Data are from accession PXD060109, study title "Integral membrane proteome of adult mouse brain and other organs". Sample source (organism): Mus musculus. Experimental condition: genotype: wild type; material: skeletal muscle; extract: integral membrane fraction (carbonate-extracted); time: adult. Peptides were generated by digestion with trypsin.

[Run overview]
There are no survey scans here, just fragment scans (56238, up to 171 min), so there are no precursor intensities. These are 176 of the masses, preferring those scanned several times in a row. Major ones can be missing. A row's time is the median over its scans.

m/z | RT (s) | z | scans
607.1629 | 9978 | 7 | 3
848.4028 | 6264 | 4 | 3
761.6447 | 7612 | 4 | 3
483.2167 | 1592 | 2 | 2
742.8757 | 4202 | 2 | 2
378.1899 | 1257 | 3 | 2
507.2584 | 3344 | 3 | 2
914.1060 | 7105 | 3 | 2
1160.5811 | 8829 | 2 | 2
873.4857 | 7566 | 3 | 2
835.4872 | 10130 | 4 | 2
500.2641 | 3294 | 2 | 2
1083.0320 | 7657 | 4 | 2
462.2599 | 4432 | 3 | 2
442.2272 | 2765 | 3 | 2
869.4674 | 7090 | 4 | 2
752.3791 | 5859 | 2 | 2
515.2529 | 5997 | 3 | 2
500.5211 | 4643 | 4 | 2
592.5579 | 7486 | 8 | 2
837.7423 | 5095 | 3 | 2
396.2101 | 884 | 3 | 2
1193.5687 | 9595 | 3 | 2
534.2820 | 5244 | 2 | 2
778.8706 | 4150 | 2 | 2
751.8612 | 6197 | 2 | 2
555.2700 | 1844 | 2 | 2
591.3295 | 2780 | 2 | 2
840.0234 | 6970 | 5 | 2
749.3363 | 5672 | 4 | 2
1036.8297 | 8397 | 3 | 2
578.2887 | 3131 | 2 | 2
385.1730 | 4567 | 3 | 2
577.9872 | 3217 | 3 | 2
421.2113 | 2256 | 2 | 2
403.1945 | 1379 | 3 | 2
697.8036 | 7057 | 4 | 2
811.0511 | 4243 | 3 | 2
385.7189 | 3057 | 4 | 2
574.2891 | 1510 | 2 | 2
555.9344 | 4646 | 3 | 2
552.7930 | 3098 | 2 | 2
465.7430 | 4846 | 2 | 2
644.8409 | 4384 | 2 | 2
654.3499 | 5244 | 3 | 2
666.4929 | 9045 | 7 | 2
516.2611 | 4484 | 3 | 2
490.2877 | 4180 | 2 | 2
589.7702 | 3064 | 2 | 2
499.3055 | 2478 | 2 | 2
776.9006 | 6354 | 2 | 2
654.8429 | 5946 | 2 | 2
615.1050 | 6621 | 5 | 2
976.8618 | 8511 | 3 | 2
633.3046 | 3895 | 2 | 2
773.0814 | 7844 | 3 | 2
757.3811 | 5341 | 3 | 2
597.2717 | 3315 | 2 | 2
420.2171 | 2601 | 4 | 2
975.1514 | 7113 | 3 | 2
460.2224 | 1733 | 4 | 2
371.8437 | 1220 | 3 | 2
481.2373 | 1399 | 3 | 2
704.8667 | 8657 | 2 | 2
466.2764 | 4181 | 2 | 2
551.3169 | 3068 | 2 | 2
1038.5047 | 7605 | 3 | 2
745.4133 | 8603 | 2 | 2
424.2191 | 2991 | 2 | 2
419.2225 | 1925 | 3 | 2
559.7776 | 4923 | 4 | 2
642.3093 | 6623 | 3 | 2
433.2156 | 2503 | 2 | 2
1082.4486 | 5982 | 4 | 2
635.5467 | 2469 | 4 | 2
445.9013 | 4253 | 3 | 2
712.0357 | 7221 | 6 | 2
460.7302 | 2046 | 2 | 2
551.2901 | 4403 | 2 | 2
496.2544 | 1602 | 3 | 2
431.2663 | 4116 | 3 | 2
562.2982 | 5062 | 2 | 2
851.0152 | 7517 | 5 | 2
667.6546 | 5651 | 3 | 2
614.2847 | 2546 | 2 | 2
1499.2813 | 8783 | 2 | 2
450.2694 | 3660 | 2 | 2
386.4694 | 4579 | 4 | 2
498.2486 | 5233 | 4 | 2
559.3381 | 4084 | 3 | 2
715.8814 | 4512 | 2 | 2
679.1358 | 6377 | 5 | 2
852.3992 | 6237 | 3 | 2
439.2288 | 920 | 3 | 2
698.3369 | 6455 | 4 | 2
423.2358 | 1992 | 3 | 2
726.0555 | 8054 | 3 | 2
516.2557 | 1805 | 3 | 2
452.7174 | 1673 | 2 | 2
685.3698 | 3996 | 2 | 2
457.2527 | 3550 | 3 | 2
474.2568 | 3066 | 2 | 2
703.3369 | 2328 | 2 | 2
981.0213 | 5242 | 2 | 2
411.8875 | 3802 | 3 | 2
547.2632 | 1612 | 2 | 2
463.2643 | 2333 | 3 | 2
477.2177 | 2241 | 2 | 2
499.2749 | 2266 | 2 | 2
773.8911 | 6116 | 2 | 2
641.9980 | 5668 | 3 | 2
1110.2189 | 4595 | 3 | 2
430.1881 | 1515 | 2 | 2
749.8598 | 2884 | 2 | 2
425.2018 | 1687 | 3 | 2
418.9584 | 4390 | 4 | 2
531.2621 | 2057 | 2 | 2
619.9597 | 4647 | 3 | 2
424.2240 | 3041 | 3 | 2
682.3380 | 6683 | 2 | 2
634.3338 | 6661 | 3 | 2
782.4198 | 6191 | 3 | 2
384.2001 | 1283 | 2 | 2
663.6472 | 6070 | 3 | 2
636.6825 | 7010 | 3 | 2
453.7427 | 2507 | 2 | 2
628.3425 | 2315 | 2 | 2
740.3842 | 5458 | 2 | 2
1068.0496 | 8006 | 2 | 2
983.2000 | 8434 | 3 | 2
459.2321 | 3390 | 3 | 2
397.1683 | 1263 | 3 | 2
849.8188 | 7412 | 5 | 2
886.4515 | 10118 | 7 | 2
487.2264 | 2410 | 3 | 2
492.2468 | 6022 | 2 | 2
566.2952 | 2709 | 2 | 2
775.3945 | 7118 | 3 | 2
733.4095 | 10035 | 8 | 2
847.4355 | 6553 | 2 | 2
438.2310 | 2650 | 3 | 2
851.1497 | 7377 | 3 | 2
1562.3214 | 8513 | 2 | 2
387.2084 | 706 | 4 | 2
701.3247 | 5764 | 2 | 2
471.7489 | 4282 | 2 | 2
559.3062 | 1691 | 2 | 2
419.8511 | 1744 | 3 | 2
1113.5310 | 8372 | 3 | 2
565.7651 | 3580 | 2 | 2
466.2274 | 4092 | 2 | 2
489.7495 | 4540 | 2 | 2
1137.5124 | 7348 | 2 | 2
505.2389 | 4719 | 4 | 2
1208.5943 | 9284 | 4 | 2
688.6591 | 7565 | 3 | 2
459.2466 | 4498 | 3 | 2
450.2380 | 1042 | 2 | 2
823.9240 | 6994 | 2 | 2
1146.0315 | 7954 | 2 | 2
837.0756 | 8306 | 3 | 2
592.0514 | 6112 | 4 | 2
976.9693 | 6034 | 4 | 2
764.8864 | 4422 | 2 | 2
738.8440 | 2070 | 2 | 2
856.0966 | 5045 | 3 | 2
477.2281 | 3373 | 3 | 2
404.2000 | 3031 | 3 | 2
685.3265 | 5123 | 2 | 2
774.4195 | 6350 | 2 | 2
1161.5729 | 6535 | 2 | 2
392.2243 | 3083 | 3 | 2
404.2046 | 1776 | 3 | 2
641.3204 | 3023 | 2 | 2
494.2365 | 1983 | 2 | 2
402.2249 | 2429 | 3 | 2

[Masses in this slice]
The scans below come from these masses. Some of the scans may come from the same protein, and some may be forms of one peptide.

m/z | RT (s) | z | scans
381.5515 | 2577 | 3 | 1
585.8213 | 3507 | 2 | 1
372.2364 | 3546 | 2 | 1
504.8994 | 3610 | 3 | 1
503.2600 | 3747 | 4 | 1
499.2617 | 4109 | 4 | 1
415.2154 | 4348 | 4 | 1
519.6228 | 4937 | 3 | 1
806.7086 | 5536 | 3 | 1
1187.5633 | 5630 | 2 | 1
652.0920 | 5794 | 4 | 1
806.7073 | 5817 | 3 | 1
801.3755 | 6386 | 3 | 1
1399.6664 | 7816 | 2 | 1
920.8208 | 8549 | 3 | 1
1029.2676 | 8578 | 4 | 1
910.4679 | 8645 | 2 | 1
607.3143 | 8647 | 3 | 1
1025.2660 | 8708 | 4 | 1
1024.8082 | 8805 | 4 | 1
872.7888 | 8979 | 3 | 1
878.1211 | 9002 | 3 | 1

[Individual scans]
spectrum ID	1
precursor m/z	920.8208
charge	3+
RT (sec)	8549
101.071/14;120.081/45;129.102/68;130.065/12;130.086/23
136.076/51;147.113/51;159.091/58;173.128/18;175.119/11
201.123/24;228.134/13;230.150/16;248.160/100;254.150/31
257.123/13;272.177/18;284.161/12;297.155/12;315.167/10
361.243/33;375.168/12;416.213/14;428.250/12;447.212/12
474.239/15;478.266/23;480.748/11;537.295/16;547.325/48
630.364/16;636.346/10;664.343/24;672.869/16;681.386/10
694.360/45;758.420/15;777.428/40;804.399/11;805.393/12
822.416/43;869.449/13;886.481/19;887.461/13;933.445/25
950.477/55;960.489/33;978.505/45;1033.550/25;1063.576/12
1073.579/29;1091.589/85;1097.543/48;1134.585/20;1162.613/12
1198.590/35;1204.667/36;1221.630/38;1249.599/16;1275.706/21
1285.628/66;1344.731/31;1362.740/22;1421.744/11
Shortlist:
* KYSVWIGGSILASLSTFQQM(+15.99)WITK [0.99]
Assigned peaks:
101.071,immonium Q
120.081,immonium F
129.102,y1-H2O
130.086,y1-NH3
136.076,immonium Y
147.113,y1
159.091,immonium W
173.128,internal-SI-CO
201.123,internal-SI
228.134,internal-IGG
230.150,y2-H2O
248.160,y2
257.123,internal-QQ
315.167,internal-IGGS
361.243,y3
478.266,b4
480.748,b9-H2O 2+
537.295,b10-H2O 2+
547.325,y4
630.364,y5-CH4SO
636.346,a5
664.343,b5
672.869,b13-H2O 2+
694.360,y5
758.420,y6-CH4SO
777.428,b6
804.399,y6-H2O
805.393,y6-NH3
822.416,y6
886.481,y7-CH4SO
933.445,y7-NH3
950.477,y7
960.489,b9-H2O
978.505,b9
1033.550,y8-CH4SO
1073.579,b10-H2O
1091.589,b10
1097.543,y8
1198.590,y9
1204.667,b11
1221.630,y10-CH4SO
1275.706,b12
1285.628,y10
1344.731,b13-H2O
1362.740,b13
1421.744,y12-CH4SO

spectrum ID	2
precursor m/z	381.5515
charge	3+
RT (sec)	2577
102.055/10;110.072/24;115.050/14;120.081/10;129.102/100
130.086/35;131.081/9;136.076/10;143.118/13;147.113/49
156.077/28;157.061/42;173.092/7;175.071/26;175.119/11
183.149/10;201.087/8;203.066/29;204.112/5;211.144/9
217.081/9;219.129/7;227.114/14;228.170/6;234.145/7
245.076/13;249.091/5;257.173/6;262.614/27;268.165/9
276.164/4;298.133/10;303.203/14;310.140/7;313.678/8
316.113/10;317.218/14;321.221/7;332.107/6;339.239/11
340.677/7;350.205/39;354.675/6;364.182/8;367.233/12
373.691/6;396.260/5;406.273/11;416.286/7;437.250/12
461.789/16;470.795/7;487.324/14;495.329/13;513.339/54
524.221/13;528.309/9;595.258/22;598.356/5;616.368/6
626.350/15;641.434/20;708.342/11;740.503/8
Shortlist:
* SDEAVKPLGVK [0.99]
Assigned peaks:
102.055,immonium E
129.102,y1-H2O
130.086,y1-NH3
147.113,y1
175.071,a2
203.066,b2
228.170,y2-H2O
257.173,y5 2+
268.165,internal-PLG
303.203,y3
316.113,internal-DEA
321.221,y6 2+
332.107,b3
339.239,internal-KPL
364.182,b7 2+
367.233,internal-PLGV
396.260,internal-AVKP
406.273,y8 2+
416.286,y4
461.789,y9-H2O 2+
470.795,y9 2+
513.339,y5
528.309,y10 2+
641.434,y6
740.503,y7

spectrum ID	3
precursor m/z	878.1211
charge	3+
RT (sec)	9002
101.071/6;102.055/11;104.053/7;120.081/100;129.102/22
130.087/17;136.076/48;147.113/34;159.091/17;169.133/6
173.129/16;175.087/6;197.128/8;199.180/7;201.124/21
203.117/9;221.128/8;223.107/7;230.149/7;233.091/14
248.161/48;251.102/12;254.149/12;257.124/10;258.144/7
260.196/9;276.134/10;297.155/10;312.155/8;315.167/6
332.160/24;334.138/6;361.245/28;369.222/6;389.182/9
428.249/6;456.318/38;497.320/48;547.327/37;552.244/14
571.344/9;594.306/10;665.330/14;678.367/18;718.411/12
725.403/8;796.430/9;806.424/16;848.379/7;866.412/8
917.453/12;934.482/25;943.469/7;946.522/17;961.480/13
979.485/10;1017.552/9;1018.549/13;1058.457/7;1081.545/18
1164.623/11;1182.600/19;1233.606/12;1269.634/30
Relative to scan 1, this peptide measures about 128.10 Da lighter. Recurring here: scan 1's y1, y2, y3 and y4.
Shortlist:
* YSVW(+15.99)IGGSILASLSTFQQMWITK [0.75]
Assigned peaks:
101.071,immonium Q
104.053,immonium M
120.081,immonium F
129.102,y1-H2O
130.087,y1-NH3
136.076,immonium Y
147.113,y1
159.091,immonium W
173.129,internal-SI-CO
201.124,internal-SI
223.107,a2
230.149,y2-H2O
233.091,b2-H2O
248.161,y2
251.102,b2
257.124,internal-QQ
258.144,internal-GSI
276.134,internal-FQ
315.167,internal-IGGS
332.160,b3-H2O
361.245,y3
389.182,internal-SVW(+15.99)
547.327,y4
552.244,b4
665.330,b5
678.367,y5
806.424,y6
848.379,b8-H2O
866.412,b8
917.453,y7-NH3
934.482,y7
961.480,b9-H2O
979.485,b9
1081.545,y8
1182.600,y9
1269.634,y10

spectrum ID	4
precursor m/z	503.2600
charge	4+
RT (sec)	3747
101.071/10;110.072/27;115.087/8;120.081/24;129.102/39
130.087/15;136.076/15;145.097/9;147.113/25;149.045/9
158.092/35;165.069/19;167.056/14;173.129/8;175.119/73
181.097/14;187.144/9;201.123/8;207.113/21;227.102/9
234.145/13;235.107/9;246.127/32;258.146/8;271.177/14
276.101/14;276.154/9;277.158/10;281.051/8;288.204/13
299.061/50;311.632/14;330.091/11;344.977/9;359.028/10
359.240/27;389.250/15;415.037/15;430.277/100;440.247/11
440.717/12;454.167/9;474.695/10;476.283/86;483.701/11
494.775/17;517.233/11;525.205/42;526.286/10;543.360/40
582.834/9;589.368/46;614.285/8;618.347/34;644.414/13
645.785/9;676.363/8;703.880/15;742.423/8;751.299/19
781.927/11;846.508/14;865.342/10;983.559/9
Shortlist:
* M(+15.99)QTAGVTGHQHGSILSTLR [0.99]
Assigned peaks:
101.071,immonium Q
110.072,immonium H
158.092,y1-NH3
175.119,y1
258.146,internal-GVT
271.177,y2-NH3
276.101,b2
288.204,y2
389.250,y3
476.283,y4
589.368,y5
645.785,b13-H2O 2+
703.880,y13 2+
781.927,y15 2+
846.508,y8
983.559,y9
Probable second peptide in the scan: GGSHDAPENTLAAIR, 3+, precursor 503.59. Ions: y3 359.240, y4 430.277, b5 454.167, b6 525.205, y5 543.360, y6 644.414, b8 751.299, b9 865.342

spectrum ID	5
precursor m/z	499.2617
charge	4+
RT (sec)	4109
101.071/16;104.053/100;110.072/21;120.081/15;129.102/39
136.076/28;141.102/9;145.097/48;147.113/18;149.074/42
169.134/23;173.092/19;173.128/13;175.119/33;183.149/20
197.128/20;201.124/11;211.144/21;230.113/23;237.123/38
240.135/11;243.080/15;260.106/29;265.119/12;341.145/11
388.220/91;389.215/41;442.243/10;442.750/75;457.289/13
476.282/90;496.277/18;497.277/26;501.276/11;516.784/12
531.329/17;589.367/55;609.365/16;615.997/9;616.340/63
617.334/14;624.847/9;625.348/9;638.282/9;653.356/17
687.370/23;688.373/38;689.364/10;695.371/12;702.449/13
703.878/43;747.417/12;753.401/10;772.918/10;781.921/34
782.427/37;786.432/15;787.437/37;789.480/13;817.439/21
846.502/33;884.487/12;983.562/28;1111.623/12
Against scan 4, the neutral mass is about 15.99 Da lighter. Shared peaks include scan 4's y1, y4, y5, y8, y9, y13 2+ and y15 2+. Shifted by that mass: scan 4's b2 to 260.106.
Shortlist:
* MQTAGVTGHQHGSILSTLR [0.99]
Assigned peaks:
101.071,immonium Q
104.053,immonium M
110.072,immonium H
145.097,internal-TA-CO
173.092,internal-TA
173.128,internal-VT-CO
175.119,y1
201.124,internal-VT
230.113,internal-QT
243.080,b2-NH3
260.106,b2
476.282,y4
589.367,y5
624.847,y11 2+
625.348,y11 2+ isotope
638.282,b13-NH3 2+
653.356,y12 2+
695.371,y13-NH3 2+
702.449,y6
703.878,y13 2+
772.918,y15-H2O 2+
781.921,y15 2+
782.427,y15 2+ isotope
789.480,y7
817.439,y16 2+
846.502,y8
983.562,y9
1111.623,y10

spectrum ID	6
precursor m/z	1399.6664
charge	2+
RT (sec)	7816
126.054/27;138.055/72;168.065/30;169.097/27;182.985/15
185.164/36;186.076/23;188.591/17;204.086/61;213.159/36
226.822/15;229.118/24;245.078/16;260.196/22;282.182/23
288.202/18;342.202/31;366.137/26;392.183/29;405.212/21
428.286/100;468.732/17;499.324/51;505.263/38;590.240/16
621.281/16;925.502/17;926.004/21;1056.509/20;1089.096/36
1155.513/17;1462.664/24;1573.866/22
Shortlist: not identified

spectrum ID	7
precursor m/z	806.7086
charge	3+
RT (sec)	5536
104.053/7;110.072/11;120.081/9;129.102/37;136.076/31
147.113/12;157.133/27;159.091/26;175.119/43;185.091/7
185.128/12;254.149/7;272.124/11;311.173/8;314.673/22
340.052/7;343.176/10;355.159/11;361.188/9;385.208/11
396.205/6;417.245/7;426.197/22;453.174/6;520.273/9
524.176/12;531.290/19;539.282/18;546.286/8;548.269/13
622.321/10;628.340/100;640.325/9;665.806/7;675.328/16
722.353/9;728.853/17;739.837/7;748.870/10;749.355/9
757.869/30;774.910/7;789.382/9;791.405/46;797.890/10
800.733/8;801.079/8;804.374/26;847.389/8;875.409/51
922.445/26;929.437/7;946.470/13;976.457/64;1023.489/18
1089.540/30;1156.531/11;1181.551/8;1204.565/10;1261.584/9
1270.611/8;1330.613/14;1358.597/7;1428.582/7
Shortlist:
* K(+27.99)DLYANNVM(+15.99)SGGTTMYPGIADR [0.40]
* (+27.99)-KDLYANNVM(+15.99)SGGTTMYPGIADR [0.30]
Assigned peaks (best match):
104.053,immonium M
129.102,a1
136.076,immonium Y
157.133,internal-IA-CO
175.119,y1
185.128,internal-IA
272.124,b2
314.673,y6 2+
343.176,y3-H2O
361.188,y3
385.208,b3
396.205,y7 2+
520.273,a4
531.290,y5
548.269,b4
628.340,y6
739.837,b14-H2O 2+
791.405,y7
847.389,b7
922.445,y8
929.437,b8-NH3
946.470,b8
1023.489,y9
1181.551,y11

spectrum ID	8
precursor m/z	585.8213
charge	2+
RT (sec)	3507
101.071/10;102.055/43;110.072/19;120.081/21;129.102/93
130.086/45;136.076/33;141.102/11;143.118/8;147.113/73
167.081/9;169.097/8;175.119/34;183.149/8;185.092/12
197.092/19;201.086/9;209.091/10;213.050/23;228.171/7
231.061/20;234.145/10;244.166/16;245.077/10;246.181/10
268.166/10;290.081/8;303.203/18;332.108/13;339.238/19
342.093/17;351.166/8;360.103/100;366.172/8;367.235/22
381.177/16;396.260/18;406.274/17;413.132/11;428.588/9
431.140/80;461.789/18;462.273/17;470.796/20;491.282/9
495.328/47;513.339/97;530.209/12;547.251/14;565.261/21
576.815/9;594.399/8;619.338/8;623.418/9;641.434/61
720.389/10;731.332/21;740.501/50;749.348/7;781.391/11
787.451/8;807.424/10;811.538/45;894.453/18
Relative to scan 2, this peptide measures about 28.00 Da heavier. The peaks in common include scan 2's y1, y3, y5, y6, y7, y8 2+ and y9 2+. Shifted by that mass: scan 2's b2 to 231.061, b3 to 360.103.
Shortlist:
* (+27.99)-SDEAVKPLGVK [0.85]
Assigned peaks:
102.055,immonium E
129.102,y1-H2O
130.086,y1-NH3
147.113,y1
201.086,internal-EA
213.050,b2-H2O
228.171,y2-H2O
231.061,b2
245.077,internal-DE
246.181,y2
268.166,internal-PLG
303.203,y3
332.108,a3
339.238,internal-KPL
342.093,b3-H2O
360.103,b3
367.235,internal-PLGV
396.260,internal-AVKP
406.274,y8 2+
413.132,b4-H2O
431.140,b4
461.789,y9-H2O 2+
470.796,y9 2+
513.339,y5
530.209,b5
576.815,p-H2O 2+
641.434,y6
740.501,y7
811.538,y8

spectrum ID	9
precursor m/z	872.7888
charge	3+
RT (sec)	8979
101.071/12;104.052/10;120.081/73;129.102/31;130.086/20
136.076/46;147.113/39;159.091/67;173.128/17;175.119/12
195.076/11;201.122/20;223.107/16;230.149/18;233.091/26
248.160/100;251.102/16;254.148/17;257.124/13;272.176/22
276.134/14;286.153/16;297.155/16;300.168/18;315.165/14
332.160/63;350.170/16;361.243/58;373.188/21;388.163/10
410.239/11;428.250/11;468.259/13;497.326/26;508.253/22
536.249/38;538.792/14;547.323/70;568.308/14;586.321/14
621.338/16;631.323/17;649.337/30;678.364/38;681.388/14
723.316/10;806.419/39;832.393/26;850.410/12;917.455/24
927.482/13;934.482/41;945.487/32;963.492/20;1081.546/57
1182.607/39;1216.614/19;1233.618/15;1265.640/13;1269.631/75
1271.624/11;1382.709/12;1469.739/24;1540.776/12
Against scan 1, this peptide measures about 144.10 Da lighter. The peaks in common include that scan's y1, y2, y3 and y4.
Shortlist:
* YSVWIGGSILASLSTFQQMWITK [0.99]
Assigned peaks:
101.071,immonium Q
104.052,immonium M
120.081,immonium F
129.102,y1-H2O
130.086,y1-NH3
136.076,immonium Y
147.113,y1
159.091,immonium W
173.128,internal-SI-CO
201.122,internal-SI
223.107,a2
230.149,y2-H2O
233.091,b2-H2O
248.160,y2
251.102,b2
257.124,internal-QQ
272.176,internal-WI-CO
276.134,internal-FQ
286.153,internal-VW
300.168,internal-WI
315.165,internal-IGGS
332.160,b3-H2O
350.170,b3
361.243,y3
373.188,internal-SVW
388.163,internal-QQM
508.253,a4
536.249,b4
547.323,y4
621.338,a5
631.323,b5-H2O
649.337,b5
678.364,y5
806.419,y6
832.393,b8-H2O
850.410,b8
917.455,y7-NH3
927.482,y16 2+
934.482,y7
945.487,b9-H2O
963.492,b9
1081.546,y8
1182.607,y9
1269.631,y10
1382.709,y11
1469.739,y12
1540.776,y13

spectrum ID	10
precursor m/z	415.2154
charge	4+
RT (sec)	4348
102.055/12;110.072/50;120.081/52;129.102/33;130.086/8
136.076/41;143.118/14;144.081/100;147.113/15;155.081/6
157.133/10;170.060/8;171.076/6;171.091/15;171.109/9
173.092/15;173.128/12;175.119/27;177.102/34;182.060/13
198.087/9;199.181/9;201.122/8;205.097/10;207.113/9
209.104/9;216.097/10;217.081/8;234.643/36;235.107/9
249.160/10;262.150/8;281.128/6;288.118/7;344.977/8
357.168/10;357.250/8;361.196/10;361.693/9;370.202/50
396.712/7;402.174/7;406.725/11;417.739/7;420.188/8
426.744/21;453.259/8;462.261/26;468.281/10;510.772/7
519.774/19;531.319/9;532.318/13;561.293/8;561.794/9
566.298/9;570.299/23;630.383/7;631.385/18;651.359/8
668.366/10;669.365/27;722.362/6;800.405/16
Shortlist:
* GFNTVTDAIGVDHRR [0.99]
Assigned peaks:
110.072,immonium H
120.081,immonium F
173.128,internal-TV-CO
175.119,y1
177.102,a2
198.087,internal-NT-H2O
201.122,internal-TV
205.097,b2
216.097,internal-NT
217.081,internal-TD
234.643,y3 2+
288.118,internal-TDA
361.196,y6-H2O 2+
361.693,y6-NH3 2+
370.202,y6 2+
402.174,b4-H2O
417.739,y7-H2O 2+
420.188,b4
426.744,y7 2+
453.259,y8-H2O 2+
462.261,y8 2+
468.281,y3
510.772,y9-H2O 2+
519.774,y9 2+
561.293,y10-H2O 2+
561.794,y10-H2O 2+ isotope
570.299,y10 2+

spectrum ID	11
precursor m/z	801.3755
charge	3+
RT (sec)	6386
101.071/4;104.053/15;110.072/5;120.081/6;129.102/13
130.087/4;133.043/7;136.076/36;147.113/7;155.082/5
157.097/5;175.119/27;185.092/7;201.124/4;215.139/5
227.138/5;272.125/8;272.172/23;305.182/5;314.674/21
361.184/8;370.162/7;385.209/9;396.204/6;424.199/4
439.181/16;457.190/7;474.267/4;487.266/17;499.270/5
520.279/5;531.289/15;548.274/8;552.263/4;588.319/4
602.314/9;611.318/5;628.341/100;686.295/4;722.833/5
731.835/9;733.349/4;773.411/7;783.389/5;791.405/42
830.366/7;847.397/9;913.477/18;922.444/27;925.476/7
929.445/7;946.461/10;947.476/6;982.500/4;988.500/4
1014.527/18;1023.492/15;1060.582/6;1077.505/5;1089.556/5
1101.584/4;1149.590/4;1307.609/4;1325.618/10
Shortlist:
* (+27.99)-KDLYANNVMSGGTTMYPGIADR [0.75]
* K(+27.99)DLYANNVMSGGTTMYPGIADR [0.10]
Assigned peaks (best match):
104.053,immonium M
129.102,a1
136.076,immonium Y
155.082,internal-PG
157.097,b1
175.119,y1
272.125,b2
314.674,y6 2+
361.184,y3
385.209,b3
396.204,y7 2+
424.199,b7 2+
474.267,y4
520.279,a4
531.289,y5
548.274,b4
611.318,y6-NH3
628.341,y6
731.835,b14-H2O 2+
733.349,b6
791.405,y7
830.366,b7-NH3
847.397,b7
922.444,y8
929.445,b8-NH3
946.461,b8
1023.492,y9
1077.505,b9
1307.609,y13-H2O
1325.618,y13

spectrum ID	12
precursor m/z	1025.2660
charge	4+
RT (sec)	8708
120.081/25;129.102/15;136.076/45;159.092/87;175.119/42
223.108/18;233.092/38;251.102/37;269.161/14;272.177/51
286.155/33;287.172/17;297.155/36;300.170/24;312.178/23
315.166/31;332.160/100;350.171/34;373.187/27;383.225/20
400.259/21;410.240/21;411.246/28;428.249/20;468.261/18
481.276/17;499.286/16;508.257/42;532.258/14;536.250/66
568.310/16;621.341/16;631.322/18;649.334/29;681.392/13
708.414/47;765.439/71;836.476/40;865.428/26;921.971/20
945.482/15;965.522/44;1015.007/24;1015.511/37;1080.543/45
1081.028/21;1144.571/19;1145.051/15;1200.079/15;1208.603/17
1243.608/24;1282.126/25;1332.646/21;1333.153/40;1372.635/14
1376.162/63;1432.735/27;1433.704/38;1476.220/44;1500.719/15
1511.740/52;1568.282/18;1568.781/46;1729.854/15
Compared with scan 9, the neutral mass is about 1481.69 Da heavier. The peaks in common include that scan's b2, b3, b4 and b5. Shifted by that mass: that scan's y2 to 1729.854 (y15 here).
Shortlist:
* YSVWIGGSILASLSTFQQMWITKQEYDEAGPSIVHR [0.99]
Assigned peaks:
120.081,immonium F
136.076,immonium Y
159.092,immonium W
175.119,y1
223.108,a2
233.092,b2-H2O
251.102,b2
272.177,internal-WI-CO
286.155,internal-VW
300.170,internal-WI
312.178,y2
315.166,internal-IGGS
332.160,b3-H2O
350.171,b3
373.187,internal-SVW
383.225,y7 2+
411.246,y3
508.257,a4
532.258,y10-NH3 2+
536.250,b4
621.341,a5
631.322,b5-H2O
649.334,b5
708.414,y6
765.439,y7
836.476,y8
865.428,y15 2+
921.971,y16 2+
945.482,b9-H2O
965.522,y9
1015.007,y17 2+
1015.511,y17 2+ isotope
1080.543,y10
1200.079,y20-NH3 2+
1243.608,y11
1282.126,y21 2+
1332.646,y22 2+
1333.153,y22 2+ isotope
1376.162,y23 2+
1476.220,y25 2+
1500.719,y13
1511.740,y26 2+
1568.282,y27 2+
1568.781,y27 2+ isotope
1729.854,y15

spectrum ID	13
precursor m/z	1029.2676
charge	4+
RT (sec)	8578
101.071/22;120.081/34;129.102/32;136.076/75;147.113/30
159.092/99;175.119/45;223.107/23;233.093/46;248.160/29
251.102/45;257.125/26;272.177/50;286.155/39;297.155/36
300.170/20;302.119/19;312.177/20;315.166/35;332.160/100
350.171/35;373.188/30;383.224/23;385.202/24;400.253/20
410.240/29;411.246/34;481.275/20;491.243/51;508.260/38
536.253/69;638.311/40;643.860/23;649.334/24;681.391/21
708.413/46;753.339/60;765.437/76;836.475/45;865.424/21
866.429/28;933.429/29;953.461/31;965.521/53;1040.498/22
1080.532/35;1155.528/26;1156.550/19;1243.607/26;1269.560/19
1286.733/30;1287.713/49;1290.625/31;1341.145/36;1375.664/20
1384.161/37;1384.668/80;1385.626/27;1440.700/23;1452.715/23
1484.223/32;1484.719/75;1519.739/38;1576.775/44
Compared with scan 12, the neutral mass is about 16.01 Da heavier. Shared peaks include scan 12's y3, y6, y7, y7 2+, y8, y9, y11 and y15 2+. Moved by the same mass, divided by the ion's charge: that scan's y23 2+ to 1384.161, y25 2+ to 1484.223, y26 2+ to 1519.739.
Shortlist:
* YSVWIGGSILASLSTFQQM(+15.99)WITKQEYDEAGPSIVHR [0.99]
Assigned peaks:
101.071,immonium Q
120.081,immonium F
136.076,immonium Y
159.092,immonium W
175.119,y1
223.107,a2
233.093,b2-H2O
251.102,b2
257.125,internal-QQ
272.177,internal-WI-CO
286.155,internal-VW
300.170,internal-WI
312.177,y2
315.166,internal-IGGS
332.160,b3-H2O
350.171,b3
373.188,internal-SVW
383.224,y7 2+
411.246,y3
536.253,b4
649.334,b5
708.413,y6
765.437,y7
836.475,y8
865.424,y15 2+
965.521,y9
1243.607,y11
1384.161,y23 2+
1384.668,y23 2+ isotope
1440.700,y24 2+
1484.223,y25 2+
1484.719,y25 2+ isotope
1519.739,y26 2+

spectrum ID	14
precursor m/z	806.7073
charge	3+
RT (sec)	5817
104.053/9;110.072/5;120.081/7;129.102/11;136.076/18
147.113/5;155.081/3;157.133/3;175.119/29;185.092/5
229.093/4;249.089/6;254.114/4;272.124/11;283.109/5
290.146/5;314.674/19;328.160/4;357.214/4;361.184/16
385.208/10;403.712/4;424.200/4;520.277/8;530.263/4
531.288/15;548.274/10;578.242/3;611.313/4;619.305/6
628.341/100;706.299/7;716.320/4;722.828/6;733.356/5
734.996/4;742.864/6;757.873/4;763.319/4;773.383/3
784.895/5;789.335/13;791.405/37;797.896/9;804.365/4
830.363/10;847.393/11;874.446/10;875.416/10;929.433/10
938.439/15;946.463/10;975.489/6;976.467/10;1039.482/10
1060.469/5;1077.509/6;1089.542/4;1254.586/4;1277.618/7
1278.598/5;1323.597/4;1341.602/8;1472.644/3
Shortlist:
* (+27.99)-KDLYANNVMSGGTTM(+15.99)YPGIADR [0.85]
Assigned peaks:
104.053,immonium M
129.102,a1
136.076,immonium Y
155.081,internal-PG
175.119,y1
229.093,internal-NN
249.089,internal-TM(+15.99)
254.114,b2-H2O
272.124,b2
290.146,y2
314.674,y6 2+
328.160,internal-NNV
357.214,a3
361.184,y3
385.208,b3
424.200,b7 2+
520.277,a4
530.263,b4-H2O
531.288,y5
548.274,b4
611.313,y6-NH3
619.305,b5
628.341,y6
716.320,b6-NH3
733.356,b6
791.405,y7
830.363,b7-NH3
847.393,b7
874.446,y8-CH4SO
929.433,b8-NH3
938.439,y8
946.463,b8
975.489,y9-CH4SO
1039.482,y9
1060.469,b9-NH3
1077.509,b9
1254.586,y12
1277.618,y13-CH4SO
1323.597,y13-H2O
1341.602,y13
1472.644,y14

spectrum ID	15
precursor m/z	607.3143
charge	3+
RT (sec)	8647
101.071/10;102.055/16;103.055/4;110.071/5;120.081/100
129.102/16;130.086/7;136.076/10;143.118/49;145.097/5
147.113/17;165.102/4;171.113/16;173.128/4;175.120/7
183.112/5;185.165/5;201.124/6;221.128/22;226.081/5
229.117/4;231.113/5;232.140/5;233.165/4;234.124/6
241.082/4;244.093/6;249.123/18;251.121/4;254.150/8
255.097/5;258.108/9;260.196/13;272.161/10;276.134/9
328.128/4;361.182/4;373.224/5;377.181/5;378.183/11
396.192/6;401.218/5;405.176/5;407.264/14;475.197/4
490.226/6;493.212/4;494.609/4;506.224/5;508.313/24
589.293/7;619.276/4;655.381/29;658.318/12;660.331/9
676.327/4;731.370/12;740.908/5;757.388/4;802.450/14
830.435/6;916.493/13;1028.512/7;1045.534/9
Shortlist:
* GLTFQEVENFFTFLK [0.99]
Assigned peaks:
101.071,immonium Q
102.055,immonium E
120.081,immonium F
129.102,y1-H2O
130.086,y1-NH3
143.118,a2
147.113,y1
171.113,b2
201.124,internal-EV-CO
221.128,internal-TF-CO
226.081,internal-EN-H2O
229.117,internal-EV
231.113,internal-TF-H2O
244.093,internal-EN
249.123,internal-TF
254.150,b3-H2O
258.108,internal-QE
260.196,y2
272.161,b3
276.134,internal-FQ
377.181,internal-TFQ
378.183,internal-FFT-H2O
396.192,internal-FFT
401.218,b4-H2O
405.176,internal-FQE
407.264,y3
490.226,internal-VENF
506.224,internal-TFQE
508.313,y4
655.381,y5
658.318,b6-H2O
676.327,b6
757.388,b7-H2O
802.450,y6
916.493,y7
1028.512,y8-NH3
1045.534,y8

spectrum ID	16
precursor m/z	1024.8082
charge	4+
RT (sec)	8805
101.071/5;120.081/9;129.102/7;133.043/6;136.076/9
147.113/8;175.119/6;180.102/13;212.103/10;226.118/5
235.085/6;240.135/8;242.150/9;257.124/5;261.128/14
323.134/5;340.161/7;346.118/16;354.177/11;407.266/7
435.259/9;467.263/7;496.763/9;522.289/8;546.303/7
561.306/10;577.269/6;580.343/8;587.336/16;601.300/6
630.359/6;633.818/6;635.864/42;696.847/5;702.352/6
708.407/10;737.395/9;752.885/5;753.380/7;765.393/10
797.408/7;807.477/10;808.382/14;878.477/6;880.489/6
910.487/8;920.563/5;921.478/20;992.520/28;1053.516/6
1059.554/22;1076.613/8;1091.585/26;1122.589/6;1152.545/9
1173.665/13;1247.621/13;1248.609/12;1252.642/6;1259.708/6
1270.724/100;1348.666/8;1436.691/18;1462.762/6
Shortlist:
* GVDHLTNAIAVC(+57.02)GQPQQLLQVLQQTLPPPVFQMLLTK [0.90]
Assigned peaks:
101.071,immonium Q
120.081,immonium F
129.102,a2
133.043,immonium C(cam)
147.113,y1
226.118,internal-QP
242.150,internal-QL
257.124,internal-QQ
346.118,internal-C(+57.02)GQ
354.177,internal-QPQ
467.263,internal-PQQL
496.763,b10 2+
546.303,b11 2+
580.343,internal-PQQLL
587.336,y10 2+
635.864,y11 2+
708.407,internal-PQQLLQ
808.382,b8
880.489,y7
921.478,b9
992.520,b10
1076.613,y9
1091.585,b11
1173.665,y10
1270.724,y11
1436.691,b14

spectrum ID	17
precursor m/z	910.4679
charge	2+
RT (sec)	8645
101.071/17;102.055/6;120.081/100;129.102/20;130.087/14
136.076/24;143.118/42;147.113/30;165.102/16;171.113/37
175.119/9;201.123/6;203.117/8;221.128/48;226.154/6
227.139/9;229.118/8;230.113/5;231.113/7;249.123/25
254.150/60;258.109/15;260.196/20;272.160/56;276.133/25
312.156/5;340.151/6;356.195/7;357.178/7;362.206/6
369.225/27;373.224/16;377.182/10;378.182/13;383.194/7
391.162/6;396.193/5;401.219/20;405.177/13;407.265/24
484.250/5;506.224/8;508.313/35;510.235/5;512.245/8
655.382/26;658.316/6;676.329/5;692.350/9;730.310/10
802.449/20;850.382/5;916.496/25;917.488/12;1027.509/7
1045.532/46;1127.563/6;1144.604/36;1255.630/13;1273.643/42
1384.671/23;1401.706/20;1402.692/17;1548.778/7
The same neutral mass as scan 15, at another charge and at about the same time. The peaks in common include scan 15's y1, y2, y3, y4, y5, y6, y7 and y8.
Shortlist:
* GLTFQEVENFFTFLK [0.99]
Assigned peaks:
101.071,immonium Q
102.055,immonium E
120.081,immonium F
129.102,y1-H2O
130.087,y1-NH3
143.118,a2
147.113,y1
171.113,b2
201.123,internal-EV-CO
221.128,internal-TF-CO
229.118,internal-EV
230.113,internal-QE-CO
231.113,internal-TF-H2O
249.123,internal-TF
254.150,b3-H2O
258.109,internal-QE
260.196,y2
272.160,b3
276.133,internal-FQ
357.178,internal-QEV
362.206,internal-LTF
377.182,internal-TFQ
378.182,internal-FFT-H2O
391.162,internal-ENF
396.193,internal-FFT
401.219,b4-H2O
405.177,internal-FQE
407.265,y3
506.224,internal-TFQE
508.313,y4
510.235,internal-NFFT
655.382,y5
658.316,b6-H2O
676.329,b6
692.350,y11-H2O 2+
802.449,y6
916.496,y7
1045.532,y8
1144.604,y9
1255.630,y10-H2O
1273.643,y10
1384.671,y11-NH3
1401.706,y11
1548.778,y12

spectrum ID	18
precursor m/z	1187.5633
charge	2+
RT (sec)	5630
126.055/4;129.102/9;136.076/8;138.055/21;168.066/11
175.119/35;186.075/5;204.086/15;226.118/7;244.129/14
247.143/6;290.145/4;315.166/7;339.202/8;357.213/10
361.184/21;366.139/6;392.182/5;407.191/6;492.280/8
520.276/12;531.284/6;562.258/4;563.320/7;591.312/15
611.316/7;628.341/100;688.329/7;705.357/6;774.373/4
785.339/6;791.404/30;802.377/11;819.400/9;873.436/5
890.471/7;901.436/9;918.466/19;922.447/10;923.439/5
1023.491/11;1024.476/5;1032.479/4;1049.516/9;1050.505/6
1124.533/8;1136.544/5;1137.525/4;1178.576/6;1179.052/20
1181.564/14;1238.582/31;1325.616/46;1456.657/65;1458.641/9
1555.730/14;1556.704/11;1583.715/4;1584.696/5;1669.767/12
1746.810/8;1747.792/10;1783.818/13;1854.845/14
Against scan 14, this peptide measures about 43.99 Da lighter. Shared peaks include scan 14's y1, y2, y3, y5, y6 and y7.
Shortlist:
* KDLYANNVMSGGTTMYPGIADR [0.99]
Assigned peaks:
136.076,immonium Y
175.119,y1
226.118,b2-H2O
244.129,b2
290.145,y2
339.202,b3-H2O
357.213,b3
361.184,y3
392.182,internal-DLY
492.280,a4
520.276,b4
531.284,y5
563.320,a5
591.312,b5
611.316,y6-NH3
628.341,y6
688.329,b6-NH3
705.357,b6
774.373,y7-NH3
791.404,y7
802.377,b7-NH3
819.400,b7
890.471,a8
901.436,b8-NH3
918.466,b8
922.447,y8
1023.491,y9
1032.479,b9-NH3
1049.516,b9
1124.533,y10
1136.544,b10
1179.052,p-NH3 2+
1181.564,y11
1238.582,y12
1325.616,y13
1456.657,y14
1555.730,y15
1583.715,b15
1669.767,y16
1783.818,y17
1854.845,y18

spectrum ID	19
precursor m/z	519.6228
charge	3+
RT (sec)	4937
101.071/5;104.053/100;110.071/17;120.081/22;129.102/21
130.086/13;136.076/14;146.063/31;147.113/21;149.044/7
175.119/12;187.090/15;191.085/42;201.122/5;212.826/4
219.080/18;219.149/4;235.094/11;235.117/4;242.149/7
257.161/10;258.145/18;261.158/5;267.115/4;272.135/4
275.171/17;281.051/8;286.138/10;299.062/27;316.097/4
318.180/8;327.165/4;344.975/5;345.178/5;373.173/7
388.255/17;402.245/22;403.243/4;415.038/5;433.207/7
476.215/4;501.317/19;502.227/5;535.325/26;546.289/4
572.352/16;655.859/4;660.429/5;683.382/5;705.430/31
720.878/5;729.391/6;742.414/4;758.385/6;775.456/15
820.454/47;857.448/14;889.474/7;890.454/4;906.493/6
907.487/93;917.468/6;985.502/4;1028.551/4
Shortlist:
* VFRLPEDQAVINR [0.99]
Assigned peaks:
101.071,immonium Q
120.081,immonium F
175.119,y1
219.149,a2
272.135,y2-NH3
402.245,y3
403.243,b3
501.317,y4
572.352,y5
655.859,y11 2+
683.382,y6-NH3
720.878,y12-NH3 2+
729.391,y12 2+
742.414,b6
857.448,b7
985.502,b8
Probable second peptide in the scan: MSDGLFLQK, 2+, precursor 519.77. Ions: y1 147.113, b2 219.080, y2 275.171, y3 388.255, y4 535.325, y6 705.430, y7 820.454, y8 907.487

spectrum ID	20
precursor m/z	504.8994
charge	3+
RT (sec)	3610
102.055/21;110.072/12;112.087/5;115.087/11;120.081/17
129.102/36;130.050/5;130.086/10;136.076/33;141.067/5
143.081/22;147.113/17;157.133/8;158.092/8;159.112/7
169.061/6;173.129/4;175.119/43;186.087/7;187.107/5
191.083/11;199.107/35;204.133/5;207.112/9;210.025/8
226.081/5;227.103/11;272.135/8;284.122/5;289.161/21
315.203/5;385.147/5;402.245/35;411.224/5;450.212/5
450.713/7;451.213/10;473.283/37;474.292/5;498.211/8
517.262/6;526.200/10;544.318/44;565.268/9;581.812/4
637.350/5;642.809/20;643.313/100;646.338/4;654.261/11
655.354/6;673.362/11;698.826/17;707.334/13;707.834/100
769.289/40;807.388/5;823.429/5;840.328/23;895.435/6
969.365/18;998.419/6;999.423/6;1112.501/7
Shortlist:
* (-17.03)-QNYHQDAEAAINR [0.99]
Assigned peaks:
102.055,immonium E
110.072,immonium H
112.087,immonium R-NH3
136.076,immonium Y
158.092,y1-NH3
175.119,y1
226.081,b2
272.135,y2-NH3
289.161,y2
385.147,b6 2+
402.245,y3
473.283,y4
498.211,a4
526.200,b4
544.318,y5
654.261,b5
655.354,y6-H2O
673.362,y6
769.289,b6
840.328,b7
969.365,b8

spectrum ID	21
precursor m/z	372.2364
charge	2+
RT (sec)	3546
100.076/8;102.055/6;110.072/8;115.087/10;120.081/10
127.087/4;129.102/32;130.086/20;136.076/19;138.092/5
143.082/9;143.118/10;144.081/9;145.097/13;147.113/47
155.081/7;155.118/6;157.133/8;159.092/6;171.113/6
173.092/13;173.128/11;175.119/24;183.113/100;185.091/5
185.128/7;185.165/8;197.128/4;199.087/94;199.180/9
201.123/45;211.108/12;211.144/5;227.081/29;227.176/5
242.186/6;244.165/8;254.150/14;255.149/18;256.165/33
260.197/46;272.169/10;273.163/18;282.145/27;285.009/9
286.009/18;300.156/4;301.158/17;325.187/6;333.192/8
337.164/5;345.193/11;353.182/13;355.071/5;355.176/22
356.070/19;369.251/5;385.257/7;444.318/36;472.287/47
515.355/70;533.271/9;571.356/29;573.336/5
Shortlist:
* EVAALLK [0.90]
Assigned peaks:
102.055,a1
129.102,y1-H2O
130.086,y1-NH3
147.113,y1
201.123,a2
211.108,b2-H2O
242.186,y2-H2O
256.165,internal-AAL
260.197,y2
282.145,b3-H2O
300.156,b3
353.182,b4-H2O
369.251,internal-AALL
444.318,y4
515.355,y5

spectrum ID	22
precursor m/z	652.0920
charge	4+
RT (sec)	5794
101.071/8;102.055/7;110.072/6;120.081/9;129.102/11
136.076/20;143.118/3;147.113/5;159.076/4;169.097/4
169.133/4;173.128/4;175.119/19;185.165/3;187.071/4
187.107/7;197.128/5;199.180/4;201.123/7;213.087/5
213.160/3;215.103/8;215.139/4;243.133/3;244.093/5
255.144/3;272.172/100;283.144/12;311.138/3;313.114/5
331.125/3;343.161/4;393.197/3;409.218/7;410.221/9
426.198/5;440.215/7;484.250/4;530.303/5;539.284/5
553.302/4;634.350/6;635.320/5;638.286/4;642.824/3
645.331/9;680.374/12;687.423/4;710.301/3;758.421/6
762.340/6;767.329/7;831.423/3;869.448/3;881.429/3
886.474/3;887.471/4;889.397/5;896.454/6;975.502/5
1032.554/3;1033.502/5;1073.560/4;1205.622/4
Shortlist: no reliable match

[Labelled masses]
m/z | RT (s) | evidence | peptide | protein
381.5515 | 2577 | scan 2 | SDEAVKPLGVK | Fasn
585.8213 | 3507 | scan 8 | (+27.99)-SDEAVKPLGVK | Fasn
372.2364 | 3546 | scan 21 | EVAALLK | Fasn (or a close relative)
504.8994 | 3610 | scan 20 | (-17.03)-QNYHQDAEAAINR | Fth1
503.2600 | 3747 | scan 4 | M(+15.99)QTAGVTGHQHGSILSTLR | Slc25a42
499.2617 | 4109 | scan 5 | MQTAGVTGHQHGSILSTLR | Slc25a42
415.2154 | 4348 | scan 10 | GFNTVTDAIGVDHRR | Dhodh
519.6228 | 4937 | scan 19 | VFRLPEDQAVINR | Dhodh
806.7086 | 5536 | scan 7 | K(+27.99)DLYANNVM(+15.99)SGGTTMYPGIADR (only a guess) | Acta1, if the peptide is right
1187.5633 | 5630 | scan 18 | KDLYANNVMSGGTTMYPGIADR | Acta1
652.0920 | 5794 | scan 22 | unknown | -
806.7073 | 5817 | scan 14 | (+27.99)-KDLYANNVMSGGTTM(+15.99)YPGIADR | Acta1
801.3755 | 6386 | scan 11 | (+27.99)-KDLYANNVMSGGTTMYPGIADR (site uncertain) | Acta1
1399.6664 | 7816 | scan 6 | unknown | -
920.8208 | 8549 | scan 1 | KYSVWIGGSILASLSTFQQM(+15.99)WITK | Acta1
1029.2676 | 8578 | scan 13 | YSVWIGGSILASLSTFQQM(+15.99)WITKQEYDEAGPSIVHR | Acta1
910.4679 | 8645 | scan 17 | GLTFQEVENFFTFLK | Micu1
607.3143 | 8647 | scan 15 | GLTFQEVENFFTFLK | Micu1
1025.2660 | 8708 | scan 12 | YSVWIGGSILASLSTFQQMWITKQEYDEAGPSIVHR | Acta1
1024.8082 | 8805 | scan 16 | GVDHLTNAIAVC(+57.02)GQPQQLLQVLQQTLPPPVFQMLLTK | Tomm20
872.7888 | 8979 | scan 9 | YSVWIGGSILASLSTFQQMWITK | Acta1
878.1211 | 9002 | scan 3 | YSVW(+15.99)IGGSILASLSTFQQMWITK (uncertain) | Acta1, if the peptide is right

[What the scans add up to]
- Scans 1, 9, 11, 12, 13, 14 and 18: 4 peptides of Actin, alpha skeletal muscle (Acta1, P68134). These scans cover residues 293-314 and 338-374 of its 377 residues. Scans 3 and 7 may belong here too.
- Scans 2, 8 and 21: 2 peptides of Fatty acid synthase (Fasn, P19096). These scans cover residues 523-533 and 1802-1808 of its 2504 residues. 1 of the peptides could also come from a close relative.
- Scans 10 and 19: 2 peptides of Dihydroorotate dehydrogenase (quinone), mitochondrial (Dhodh, O35435). These scans cover residues 133-145 and 381-395 of its 395 residues.